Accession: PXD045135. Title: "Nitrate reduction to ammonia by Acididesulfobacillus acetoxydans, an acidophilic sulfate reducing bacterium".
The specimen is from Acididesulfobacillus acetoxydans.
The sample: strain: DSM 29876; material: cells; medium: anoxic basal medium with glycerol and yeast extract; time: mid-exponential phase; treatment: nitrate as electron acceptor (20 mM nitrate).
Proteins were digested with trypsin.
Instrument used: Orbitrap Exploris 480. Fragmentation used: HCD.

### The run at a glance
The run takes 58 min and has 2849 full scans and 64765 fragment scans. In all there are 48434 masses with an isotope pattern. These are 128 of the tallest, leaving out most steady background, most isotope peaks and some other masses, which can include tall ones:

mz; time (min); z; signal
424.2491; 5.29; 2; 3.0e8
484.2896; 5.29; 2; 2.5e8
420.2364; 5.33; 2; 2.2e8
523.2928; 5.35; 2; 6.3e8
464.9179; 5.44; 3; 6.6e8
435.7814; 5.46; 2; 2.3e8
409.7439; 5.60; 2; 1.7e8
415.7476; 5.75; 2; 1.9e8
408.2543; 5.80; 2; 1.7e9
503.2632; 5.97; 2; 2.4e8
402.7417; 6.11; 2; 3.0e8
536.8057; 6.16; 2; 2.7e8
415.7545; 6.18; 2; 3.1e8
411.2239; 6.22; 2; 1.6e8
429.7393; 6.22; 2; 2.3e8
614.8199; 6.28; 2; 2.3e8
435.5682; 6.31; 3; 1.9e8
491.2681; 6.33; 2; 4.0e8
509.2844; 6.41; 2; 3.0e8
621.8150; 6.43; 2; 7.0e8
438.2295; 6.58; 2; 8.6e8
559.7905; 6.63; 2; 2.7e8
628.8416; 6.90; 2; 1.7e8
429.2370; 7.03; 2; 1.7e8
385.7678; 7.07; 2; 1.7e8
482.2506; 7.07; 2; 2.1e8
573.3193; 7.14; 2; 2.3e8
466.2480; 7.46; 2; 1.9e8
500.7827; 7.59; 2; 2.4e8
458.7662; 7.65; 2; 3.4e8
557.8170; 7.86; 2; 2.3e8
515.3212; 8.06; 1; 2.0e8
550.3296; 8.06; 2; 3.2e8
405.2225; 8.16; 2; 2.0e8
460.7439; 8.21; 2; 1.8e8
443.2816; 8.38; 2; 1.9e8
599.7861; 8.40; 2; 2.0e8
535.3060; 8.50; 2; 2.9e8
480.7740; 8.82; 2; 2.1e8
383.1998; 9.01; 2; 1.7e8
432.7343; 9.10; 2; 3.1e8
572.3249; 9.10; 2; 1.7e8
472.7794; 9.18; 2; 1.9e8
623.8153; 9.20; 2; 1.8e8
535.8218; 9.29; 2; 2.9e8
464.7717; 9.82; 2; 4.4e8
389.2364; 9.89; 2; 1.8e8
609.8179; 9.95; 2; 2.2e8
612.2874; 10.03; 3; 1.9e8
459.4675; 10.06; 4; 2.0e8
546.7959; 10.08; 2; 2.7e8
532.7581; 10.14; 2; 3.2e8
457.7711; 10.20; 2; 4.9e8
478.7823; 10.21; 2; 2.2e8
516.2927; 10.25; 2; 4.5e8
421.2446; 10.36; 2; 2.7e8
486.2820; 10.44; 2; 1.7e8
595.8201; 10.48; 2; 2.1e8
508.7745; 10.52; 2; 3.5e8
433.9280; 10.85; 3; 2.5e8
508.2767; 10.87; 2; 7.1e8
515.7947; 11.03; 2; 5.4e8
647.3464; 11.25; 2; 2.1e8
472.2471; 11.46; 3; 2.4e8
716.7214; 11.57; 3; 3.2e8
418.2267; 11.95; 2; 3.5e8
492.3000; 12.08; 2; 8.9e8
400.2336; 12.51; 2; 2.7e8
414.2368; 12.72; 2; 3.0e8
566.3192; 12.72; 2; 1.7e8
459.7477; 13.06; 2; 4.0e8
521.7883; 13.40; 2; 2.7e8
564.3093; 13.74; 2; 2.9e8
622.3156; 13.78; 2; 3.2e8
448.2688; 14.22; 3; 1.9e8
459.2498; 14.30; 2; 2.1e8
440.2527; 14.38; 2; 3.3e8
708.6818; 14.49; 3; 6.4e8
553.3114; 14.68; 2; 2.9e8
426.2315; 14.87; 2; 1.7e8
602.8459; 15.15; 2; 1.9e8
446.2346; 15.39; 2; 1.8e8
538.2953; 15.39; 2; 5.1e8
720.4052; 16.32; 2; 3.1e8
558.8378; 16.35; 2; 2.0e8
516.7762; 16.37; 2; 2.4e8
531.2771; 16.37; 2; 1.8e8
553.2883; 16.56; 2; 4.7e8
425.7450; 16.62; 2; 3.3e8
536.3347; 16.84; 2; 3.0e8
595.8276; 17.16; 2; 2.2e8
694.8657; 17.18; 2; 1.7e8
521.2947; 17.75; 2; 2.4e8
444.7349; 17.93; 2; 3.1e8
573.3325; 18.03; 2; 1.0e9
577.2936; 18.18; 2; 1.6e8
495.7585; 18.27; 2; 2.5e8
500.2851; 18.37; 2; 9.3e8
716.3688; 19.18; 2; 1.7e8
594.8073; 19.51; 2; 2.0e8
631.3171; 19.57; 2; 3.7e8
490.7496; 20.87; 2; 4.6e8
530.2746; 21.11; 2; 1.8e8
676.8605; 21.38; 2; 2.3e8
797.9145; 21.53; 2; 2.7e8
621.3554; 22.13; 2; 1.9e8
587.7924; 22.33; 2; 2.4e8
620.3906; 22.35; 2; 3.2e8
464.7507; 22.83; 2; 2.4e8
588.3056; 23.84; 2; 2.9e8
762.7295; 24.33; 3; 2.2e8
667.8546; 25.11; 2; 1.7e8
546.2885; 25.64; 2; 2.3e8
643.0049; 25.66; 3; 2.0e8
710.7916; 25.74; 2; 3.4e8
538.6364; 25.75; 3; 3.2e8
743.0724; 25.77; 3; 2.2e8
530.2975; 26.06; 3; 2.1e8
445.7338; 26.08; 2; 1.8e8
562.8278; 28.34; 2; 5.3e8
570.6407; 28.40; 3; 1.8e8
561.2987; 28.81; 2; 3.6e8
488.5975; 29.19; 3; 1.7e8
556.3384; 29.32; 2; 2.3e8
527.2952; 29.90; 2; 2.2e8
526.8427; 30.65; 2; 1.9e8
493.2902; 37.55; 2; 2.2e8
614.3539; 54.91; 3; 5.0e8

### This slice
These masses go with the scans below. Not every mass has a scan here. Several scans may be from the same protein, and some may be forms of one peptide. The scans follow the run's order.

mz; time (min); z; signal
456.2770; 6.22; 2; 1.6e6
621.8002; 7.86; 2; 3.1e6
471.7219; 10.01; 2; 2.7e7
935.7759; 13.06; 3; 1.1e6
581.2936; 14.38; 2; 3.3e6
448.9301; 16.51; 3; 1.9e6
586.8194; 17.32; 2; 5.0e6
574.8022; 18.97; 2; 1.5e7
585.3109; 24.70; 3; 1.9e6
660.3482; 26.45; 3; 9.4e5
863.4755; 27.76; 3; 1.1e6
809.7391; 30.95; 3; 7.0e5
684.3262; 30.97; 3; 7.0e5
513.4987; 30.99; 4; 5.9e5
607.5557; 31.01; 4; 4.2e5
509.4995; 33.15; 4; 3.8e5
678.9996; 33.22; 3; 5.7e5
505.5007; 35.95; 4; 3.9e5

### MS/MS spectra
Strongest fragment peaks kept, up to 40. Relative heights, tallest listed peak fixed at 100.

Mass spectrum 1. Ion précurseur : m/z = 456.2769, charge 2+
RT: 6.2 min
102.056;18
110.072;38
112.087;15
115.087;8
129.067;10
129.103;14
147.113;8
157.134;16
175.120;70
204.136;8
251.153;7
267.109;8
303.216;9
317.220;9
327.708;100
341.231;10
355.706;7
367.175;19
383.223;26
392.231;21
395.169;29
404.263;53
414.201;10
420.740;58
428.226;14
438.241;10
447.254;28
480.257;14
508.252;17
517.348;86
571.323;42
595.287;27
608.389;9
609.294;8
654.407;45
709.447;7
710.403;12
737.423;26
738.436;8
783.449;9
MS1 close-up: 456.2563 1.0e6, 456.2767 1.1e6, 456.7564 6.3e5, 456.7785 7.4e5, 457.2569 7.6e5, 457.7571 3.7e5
What each peak is:
y1 175.120
y5 571.323
b3 341.231
b6 608.389
y6-NH3 710.403
y6-NH3²⁺ 355.706
a2 157.134
immonium E 102.056
immonium R-NH3 112.087
Peptide call: AIRPAVER
Posterior probability: 90%

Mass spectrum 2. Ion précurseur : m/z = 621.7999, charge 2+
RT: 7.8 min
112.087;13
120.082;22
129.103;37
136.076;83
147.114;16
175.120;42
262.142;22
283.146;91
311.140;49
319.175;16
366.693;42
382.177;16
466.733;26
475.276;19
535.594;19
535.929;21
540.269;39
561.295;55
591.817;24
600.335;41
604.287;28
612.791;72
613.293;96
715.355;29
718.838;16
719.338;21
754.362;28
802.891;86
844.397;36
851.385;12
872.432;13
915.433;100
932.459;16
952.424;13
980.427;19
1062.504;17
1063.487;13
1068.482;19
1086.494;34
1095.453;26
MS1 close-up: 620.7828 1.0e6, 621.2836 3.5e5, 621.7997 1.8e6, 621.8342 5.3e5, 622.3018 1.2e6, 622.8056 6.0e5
What each peak is:
y1 175.120
y3 319.175
y4 475.276
y6²⁺ 366.693
y8 932.459
y8²⁺ 466.733
y9²⁺ 540.269
b2 311.140
b3 382.177
b9 1068.482
y6-NH3 715.355
y7-NH3 844.397
y8-NH3 915.433
y9-NH3 1062.504
a2 283.146
precursor-H2O²⁺ 612.791
precursor-NH3²⁺ 613.293
immonium R-NH3 112.087
immonium F 120.082
immonium Y 136.076
Peptide call: YFAEQERGSR
Posterior probability: 99%

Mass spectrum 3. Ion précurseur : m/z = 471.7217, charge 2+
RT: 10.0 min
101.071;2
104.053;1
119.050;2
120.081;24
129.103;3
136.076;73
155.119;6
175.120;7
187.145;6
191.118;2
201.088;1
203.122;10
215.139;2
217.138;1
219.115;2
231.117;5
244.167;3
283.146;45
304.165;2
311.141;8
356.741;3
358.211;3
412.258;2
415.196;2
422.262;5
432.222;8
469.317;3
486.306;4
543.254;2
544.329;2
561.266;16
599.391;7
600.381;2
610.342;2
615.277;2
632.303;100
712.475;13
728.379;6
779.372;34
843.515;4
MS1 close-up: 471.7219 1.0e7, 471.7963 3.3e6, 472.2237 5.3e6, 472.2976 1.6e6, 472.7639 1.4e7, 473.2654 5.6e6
Compared with scan 2, this peptide measures about 300.16 Da lighter. Recurring here: scan 2's b2 and y1. Shifted by that mass: scan 2's y8 to 632.303 (y5 here).
What each peak is:
y1 175.120
y2 304.165
y3 432.222
y4 561.266
y5 632.303
y6 779.372
b2 311.141
y3-NH3 415.196
y4-H2O 543.254
y5-NH3 615.277
a2 283.146
FA-CO internal 191.118
AE internal 201.088
FA internal 219.115
immonium Q 101.071
immonium F 120.081
immonium Y 136.076
Peptide call: YFAEQER
Posterior probability: 99%
Probably mixed in: VMLIKNPK (2+, m/z 471.80): b2 231.117, y2 244.167, y3 358.211, y4 486.306, y5 599.391, y6 712.475, y7 843.515

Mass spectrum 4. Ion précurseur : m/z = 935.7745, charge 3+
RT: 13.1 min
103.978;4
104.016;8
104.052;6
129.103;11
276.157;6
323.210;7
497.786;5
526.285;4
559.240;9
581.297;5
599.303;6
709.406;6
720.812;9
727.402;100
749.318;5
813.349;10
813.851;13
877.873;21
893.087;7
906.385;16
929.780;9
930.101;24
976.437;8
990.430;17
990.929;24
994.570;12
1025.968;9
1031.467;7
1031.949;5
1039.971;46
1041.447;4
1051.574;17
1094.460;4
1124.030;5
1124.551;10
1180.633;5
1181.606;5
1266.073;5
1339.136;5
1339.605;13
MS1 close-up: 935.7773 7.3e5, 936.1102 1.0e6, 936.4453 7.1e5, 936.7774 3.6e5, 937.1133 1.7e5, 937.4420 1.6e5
What each peak is:
y2 276.157
y6 727.402
y9 994.570
y9²⁺ 497.786
y10 1051.574
y11 1180.633
y21²⁺ 1124.030
b5 559.240
b13²⁺ 720.812
b14²⁺ 749.318
b15²⁺ 813.349
b16²⁺ 877.873
b17²⁺ 906.385
b19²⁺ 990.430
b20²⁺ 1039.971
y1-H2O 129.103
b20-NH3²⁺ 1031.467
precursor-H2O³⁺ 929.780
precursor-NH3³⁺ 930.101
PPK internal 323.210
PPKEE internal 581.297
immonium M 104.052
b15²⁺ M+1 813.851
b19²⁺ M+1 990.929
Peptide call: KGEEDYRSEGGMTGQEGPAVPPKEEK
Posterior probability: 90%

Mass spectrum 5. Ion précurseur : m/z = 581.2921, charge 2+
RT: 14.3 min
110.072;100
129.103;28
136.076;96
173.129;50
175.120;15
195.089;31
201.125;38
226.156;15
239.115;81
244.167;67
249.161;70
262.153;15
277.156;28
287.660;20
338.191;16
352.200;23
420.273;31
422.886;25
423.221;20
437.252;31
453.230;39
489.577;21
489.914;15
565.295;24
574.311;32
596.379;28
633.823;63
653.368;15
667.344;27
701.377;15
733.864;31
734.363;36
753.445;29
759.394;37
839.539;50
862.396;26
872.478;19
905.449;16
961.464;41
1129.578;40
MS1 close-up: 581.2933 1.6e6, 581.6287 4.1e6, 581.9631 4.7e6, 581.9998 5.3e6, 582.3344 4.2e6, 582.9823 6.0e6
What each peak is:
y1 175.120
y2 262.153
y7 862.396
y8 961.464
b2 201.125
a2 173.129
Peptide call: TVVEQVEDSR
Posterior probability: 90%
Probably mixed in: YLAEHGAELGQHVYR (3+, m/z 581.63): b2 277.156, y3 437.252, y4 574.311, y6 759.394, y7 872.478, y10 1129.578

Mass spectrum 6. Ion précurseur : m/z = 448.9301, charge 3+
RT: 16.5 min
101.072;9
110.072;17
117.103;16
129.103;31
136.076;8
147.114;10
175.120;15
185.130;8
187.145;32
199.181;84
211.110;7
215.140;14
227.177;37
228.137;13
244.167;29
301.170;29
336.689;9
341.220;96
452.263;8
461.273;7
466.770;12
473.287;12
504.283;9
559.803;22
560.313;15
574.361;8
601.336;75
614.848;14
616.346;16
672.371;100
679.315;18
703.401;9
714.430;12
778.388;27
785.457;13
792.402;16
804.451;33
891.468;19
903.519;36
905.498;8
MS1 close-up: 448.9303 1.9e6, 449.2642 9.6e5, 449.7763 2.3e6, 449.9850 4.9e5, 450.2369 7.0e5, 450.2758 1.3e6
What each peak is:
y1 147.114
y4 461.273
y5 574.361
y6 703.401
y7 804.451
y8 903.519
y8²⁺ 452.263
b2 228.137
y1-H2O 129.103
y11-NH3²⁺ 614.848
b2-NH3 211.110
immonium Q 101.072
Peptide call: VQTIVTELKGEK
Posterior probability: 99%
Probably mixed in: LIAPSIER (2+, m/z 449.77): y1 175.120, b2 227.177, y4 504.283, y5 601.336, y6 672.371, y7 785.457

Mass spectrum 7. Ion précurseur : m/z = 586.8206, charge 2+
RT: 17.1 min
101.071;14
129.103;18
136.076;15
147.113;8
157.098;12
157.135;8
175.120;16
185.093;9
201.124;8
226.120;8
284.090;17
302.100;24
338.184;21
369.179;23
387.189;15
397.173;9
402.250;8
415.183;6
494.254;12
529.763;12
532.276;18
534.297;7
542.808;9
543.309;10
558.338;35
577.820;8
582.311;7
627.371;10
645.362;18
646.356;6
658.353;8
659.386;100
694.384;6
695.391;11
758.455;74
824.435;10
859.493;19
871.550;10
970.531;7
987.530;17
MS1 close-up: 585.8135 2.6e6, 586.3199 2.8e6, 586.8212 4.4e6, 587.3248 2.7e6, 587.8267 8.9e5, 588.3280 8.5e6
What each peak is:
y1 175.120
y3 402.250
y5 558.338
y6 659.386
y7 758.455
b3 302.100
b4 415.183
b3-H2O 284.090
b4-H2O 397.173
a4 387.189
precursor-H2O²⁺ 577.820
GV-CO internal 129.103
GV internal 157.098
VT internal 201.124
immonium Q 101.071
Peptide call: EGDIVTGVVQR
Posterior probability: 99%

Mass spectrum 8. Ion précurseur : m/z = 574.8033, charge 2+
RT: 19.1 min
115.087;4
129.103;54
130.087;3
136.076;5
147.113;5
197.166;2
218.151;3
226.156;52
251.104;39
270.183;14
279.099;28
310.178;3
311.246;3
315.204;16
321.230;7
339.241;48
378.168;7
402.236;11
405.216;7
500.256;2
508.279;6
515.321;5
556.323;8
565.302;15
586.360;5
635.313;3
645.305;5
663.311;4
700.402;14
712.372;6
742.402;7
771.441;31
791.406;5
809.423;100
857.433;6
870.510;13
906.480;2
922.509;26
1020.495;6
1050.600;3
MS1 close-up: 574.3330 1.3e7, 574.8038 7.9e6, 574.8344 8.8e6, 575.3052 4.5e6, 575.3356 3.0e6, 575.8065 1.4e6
What each peak is:
y1 147.113
y2 218.151
y3 315.204
y4 402.236
y5 515.321
y6 586.360
y7 700.402
y8 771.441
y9 870.510
b2 279.099
b3 378.168
y1-H2O 129.103
y1-NH3 130.087
a2 251.104
immonium Y 136.076
Peptide call: DYVANALSPAK
Posterior probability: 99%
Probably mixed in: PKIPFGPTYK (2+, m/z 574.33): b2 226.156, y2 310.178, b3 339.241, y4 508.279, y5 565.302, y6 712.372, y7 809.423, y8 922.509, y9 1050.600

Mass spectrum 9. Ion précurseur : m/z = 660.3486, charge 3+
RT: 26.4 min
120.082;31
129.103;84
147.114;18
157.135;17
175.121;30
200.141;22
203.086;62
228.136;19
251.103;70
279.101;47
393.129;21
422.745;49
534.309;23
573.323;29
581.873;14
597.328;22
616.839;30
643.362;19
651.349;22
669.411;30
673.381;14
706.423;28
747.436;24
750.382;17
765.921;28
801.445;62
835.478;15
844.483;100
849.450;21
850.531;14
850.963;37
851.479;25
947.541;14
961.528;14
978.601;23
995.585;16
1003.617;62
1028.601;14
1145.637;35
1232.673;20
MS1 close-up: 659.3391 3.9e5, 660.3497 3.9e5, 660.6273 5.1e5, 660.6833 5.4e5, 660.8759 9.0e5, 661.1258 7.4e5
Relative to scan 8, this peptide measures about 830.43 Da heavier. Shared peaks include that scan's b2. Moved by the same mass: that scan's y3 to 1145.637 (y10 here), y4 to 1232.673 (y11 here).
What each peak is:
y1 175.121
y4 534.309
y6 750.382
y7 849.450
y10 1145.637
y10²⁺ 573.323
y11 1232.673
y11²⁺ 616.839
y12²⁺ 673.381
y14²⁺ 765.921
y15²⁺ 801.445
b2 279.101
a2 251.103
Peptide call: DYVANALSPAKVTDVYPR
Posterior probability: 99%

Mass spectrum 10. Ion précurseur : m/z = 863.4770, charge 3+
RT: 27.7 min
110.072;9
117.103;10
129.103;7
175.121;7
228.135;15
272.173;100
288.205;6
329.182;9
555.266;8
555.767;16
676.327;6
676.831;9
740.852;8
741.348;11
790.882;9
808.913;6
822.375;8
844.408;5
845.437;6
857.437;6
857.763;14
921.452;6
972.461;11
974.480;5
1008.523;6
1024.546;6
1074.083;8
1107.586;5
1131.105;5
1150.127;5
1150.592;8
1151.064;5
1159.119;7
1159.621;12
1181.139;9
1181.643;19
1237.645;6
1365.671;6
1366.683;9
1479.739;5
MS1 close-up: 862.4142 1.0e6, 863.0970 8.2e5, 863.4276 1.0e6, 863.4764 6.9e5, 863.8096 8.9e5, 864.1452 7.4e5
What each peak is:
y1 175.121
y2 272.173
y7 822.375
y8 921.452
y18²⁺ 1024.546
y19²⁺ 1074.083
y21²⁺ 1181.139
b2 228.135
b3 329.182
b21²⁺ 1159.119
b11-NH3 1181.643
b21-H2O²⁺ 1150.127
b21-NH3²⁺ 1150.592
b21²⁺ M+1 1159.621
Peptide call: VQTIVTELKGEKIDIVNYSADPR
Posterior probability: 90%

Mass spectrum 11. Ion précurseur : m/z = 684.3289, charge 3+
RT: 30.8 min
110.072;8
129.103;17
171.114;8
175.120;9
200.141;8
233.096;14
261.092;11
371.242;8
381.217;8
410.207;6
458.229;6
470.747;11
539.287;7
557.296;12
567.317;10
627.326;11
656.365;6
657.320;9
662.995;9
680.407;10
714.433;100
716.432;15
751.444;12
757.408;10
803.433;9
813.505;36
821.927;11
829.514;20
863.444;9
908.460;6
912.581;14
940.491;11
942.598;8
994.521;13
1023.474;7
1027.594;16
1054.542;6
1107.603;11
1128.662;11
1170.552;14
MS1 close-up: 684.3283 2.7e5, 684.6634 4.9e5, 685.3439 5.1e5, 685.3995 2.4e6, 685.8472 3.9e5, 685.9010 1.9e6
What each peak is:
y1 175.120
y6 803.433
y7 940.491
y7²⁺ 470.747
y10²⁺ 627.326
y12²⁺ 757.408
y13²⁺ 821.927
y5-H2O 656.365
y9-NH3 1107.603
precursor-CH4SO³⁺ 662.995
immonium H 110.072
Peptide call: M(+15.99)NM(+15.99)EFIEAIHELEKER
Posterior probability: 90%
Probably mixed in: EMLDQALSVYAK (2+, m/z 684.35): b2 261.092, y3 381.217, y5 567.317, y6 680.407, y7 751.444, y9 994.521

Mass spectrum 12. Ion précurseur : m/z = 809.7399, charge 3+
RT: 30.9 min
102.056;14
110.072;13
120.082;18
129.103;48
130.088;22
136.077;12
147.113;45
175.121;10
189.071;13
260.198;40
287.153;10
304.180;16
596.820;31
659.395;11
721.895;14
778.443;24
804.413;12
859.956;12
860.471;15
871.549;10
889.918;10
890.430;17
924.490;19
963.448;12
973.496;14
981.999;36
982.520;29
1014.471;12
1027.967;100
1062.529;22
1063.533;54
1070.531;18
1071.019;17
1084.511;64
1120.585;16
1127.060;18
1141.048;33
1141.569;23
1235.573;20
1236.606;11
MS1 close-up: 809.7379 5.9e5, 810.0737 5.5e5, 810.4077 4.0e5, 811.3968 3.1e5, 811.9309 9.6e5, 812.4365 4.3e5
What each peak is:
y1 175.121
y6 659.395
y8 871.549
y13²⁺ 721.895
y14²⁺ 778.443
y15²⁺ 859.956
y16²⁺ 924.490
y17²⁺ 981.999
y18²⁺ 1063.533
b2 189.071
b20²⁺ 1127.060
y17-NH3²⁺ 973.496
immonium E 102.056
immonium Y 136.077
Peptide call: GMIYDEYINREGDIVTGVVQR
Posterior probability: 99%

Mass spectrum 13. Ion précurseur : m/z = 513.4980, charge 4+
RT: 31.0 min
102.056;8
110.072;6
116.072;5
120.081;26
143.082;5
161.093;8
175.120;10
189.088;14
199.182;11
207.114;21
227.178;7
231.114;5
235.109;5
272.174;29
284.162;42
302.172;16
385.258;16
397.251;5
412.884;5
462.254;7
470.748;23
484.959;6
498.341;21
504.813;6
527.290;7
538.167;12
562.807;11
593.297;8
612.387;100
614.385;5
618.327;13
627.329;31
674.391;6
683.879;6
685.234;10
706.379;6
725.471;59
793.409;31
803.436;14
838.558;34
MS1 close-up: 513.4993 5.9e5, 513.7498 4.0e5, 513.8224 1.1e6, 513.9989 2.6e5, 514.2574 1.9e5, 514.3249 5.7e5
The same neutral mass as scan 11, in a different charge state and at about the same time. The peaks in common include scan 11's y1, y6, y7²⁺ and y10²⁺.
What each peak is:
y1 175.120
y5 674.391
y6 803.436
y7²⁺ 470.748
y8²⁺ 527.290
y9²⁺ 562.807
y10²⁺ 627.329
y11²⁺ 683.879
b4 538.167
b5 685.234
y10-H2O²⁺ 618.327
immonium E 102.056
immonium H 110.072
immonium F 120.081
Peptide call: M(+15.99)NM(+15.99)EFIEAIHELEKER
Posterior probability: 99%
Probably mixed in: STLINLIPR (2+, m/z 513.82): b2 189.088, y2 272.174, b3 302.172, y3 385.258, y4 498.341, y5 612.387, y6 725.471, y7 838.558

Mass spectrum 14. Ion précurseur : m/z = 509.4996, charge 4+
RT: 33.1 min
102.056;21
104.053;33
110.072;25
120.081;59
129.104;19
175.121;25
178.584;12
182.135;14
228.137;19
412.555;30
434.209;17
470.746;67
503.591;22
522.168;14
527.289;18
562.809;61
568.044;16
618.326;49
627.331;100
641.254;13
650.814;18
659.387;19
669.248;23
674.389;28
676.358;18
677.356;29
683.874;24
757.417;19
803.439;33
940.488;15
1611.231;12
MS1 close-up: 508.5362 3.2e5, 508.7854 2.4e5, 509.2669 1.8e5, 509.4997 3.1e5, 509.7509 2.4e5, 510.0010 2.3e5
Compared with scan 13, this peptide measures about 15.99 Da lighter. Shared peaks include that scan's y1, y5, y6, y7²⁺, y8²⁺, y9²⁺, y10²⁺ and y11²⁺. Shifted by that mass: scan 13's b4 to 522.168, b5 to 669.248.
What each peak is:
y1 175.121
y5 674.389
y6 803.439
y7 940.488
y7²⁺ 470.746
y8²⁺ 527.289
y9²⁺ 562.809
y10²⁺ 627.331
y11²⁺ 683.874
y12²⁺ 757.417
b4 522.168
b5 669.248
y10-H2O²⁺ 618.326
immonium E 102.056
immonium M 104.053
immonium H 110.072
immonium F 120.081
Peptide call: M(+15.99)NMEFIEAIHELEKER
Posterior probability: 70%
Close rivals: MNM(+15.99)EFIEAIHELEKER (30%)
Positional isomers that this scan does not fully resolve.

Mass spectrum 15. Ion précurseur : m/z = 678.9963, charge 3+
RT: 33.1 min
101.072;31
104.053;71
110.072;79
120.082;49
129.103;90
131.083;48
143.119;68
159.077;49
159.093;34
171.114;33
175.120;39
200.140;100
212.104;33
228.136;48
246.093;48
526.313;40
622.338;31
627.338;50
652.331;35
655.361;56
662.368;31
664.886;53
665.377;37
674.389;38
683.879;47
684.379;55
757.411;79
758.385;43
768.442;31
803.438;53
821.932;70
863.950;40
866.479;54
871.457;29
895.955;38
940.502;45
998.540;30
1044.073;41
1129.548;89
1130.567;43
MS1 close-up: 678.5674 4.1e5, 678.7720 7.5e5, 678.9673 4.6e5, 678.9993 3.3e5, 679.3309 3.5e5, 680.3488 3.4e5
Relative to scan 13, the neutral mass is about 16.00 Da lighter. Shared peaks include scan 13's y1, y5, y6, y10²⁺ and y11²⁺.
What each peak is:
y1 175.120
y5 674.389
y6 803.438
y7 940.502
y10²⁺ 627.338
y11²⁺ 683.879
y12²⁺ 757.411
y13²⁺ 821.932
b2 246.093
immonium M 104.053
immonium H 110.072
immonium F 120.082
y11²⁺ M+1 684.379
Peptide call: MNM(+15.99)EFIEAIHELEKER
Posterior probability: 98%
Probably mixed in: SALPNSEILIHQPLIGGHGLSGQATEIEIHTR (5+, m/z 678.57): b2 159.077, y4 526.313, y5 655.361, y6 768.442, y8 998.540

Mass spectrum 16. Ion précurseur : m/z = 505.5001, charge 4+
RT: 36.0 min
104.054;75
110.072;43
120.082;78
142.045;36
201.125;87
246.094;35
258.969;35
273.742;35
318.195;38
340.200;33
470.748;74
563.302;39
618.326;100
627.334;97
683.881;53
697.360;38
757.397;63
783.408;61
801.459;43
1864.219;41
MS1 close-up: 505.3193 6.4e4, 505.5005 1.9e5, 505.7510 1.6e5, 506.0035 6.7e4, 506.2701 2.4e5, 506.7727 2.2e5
Relative to scan 15, the neutral mass is about 16.00 Da lighter. Recurring here: that scan's b2, y10²⁺, y11²⁺ and y12²⁺.
What each peak is:
y7²⁺ 470.748
y10²⁺ 627.334
y11²⁺ 683.881
y12²⁺ 757.397
b2 246.094
y10-H2O²⁺ 618.326
immonium M 104.054
immonium H 110.072
immonium F 120.082
Peptide call: MNMEFIEAIHELEKER
Posterior probability: 90%

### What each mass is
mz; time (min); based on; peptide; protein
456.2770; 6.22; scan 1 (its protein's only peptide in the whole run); AIRPAVER; Methyltetrahydrofolate:corrinoid/iron-sulfur protein methyltransferase (A0A8S0W2D1) (rests on one peptide)
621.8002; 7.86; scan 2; YFAEQERGSR; nusA
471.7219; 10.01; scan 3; YFAEQER; nusA
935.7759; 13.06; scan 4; KGEEDYRSEGGMTGQEGPAVPPKEEK; nusA
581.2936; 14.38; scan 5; TVVEQVEDSR; nusA
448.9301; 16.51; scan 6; VQTIVTELKGEK; nusA
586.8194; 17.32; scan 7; EGDIVTGVVQR; nusA
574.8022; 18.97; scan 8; DYVANALSPAK; nusA
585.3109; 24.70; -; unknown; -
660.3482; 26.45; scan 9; DYVANALSPAKVTDVYPR; nusA
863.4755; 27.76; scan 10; VQTIVTELKGEKIDIVNYSADPR; nusA
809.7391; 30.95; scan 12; GMIYDEYINREGDIVTGVVQR; nusA
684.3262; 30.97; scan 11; M(+15.99)NM(+15.99)EFIEAIHELEKER; nusA
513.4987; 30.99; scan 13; M(+15.99)NM(+15.99)EFIEAIHELEKER; nusA
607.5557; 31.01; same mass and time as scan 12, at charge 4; GMIYDEYINREGDIVTGVVQR; nusA
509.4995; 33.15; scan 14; M(+15.99)NMEFIEAIHELEKER (site uncertain); nusA
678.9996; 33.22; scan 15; MNM(+15.99)EFIEAIHELEKER; nusA
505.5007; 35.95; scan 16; MNMEFIEAIHELEKER; nusA

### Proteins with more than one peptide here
- Scans 2, 3, 4, 5, 6, 7, 8, 9, 10, 11, 12, 13, 14, 15 and 16: 11 peptides of Transcription termination/antitermination protein NusA (nusA, A0A8S0X0F1). These scans cover residues 1-16, 63-72, 124-144, 258-298, 583-608 and 619-628 of its 636 residues.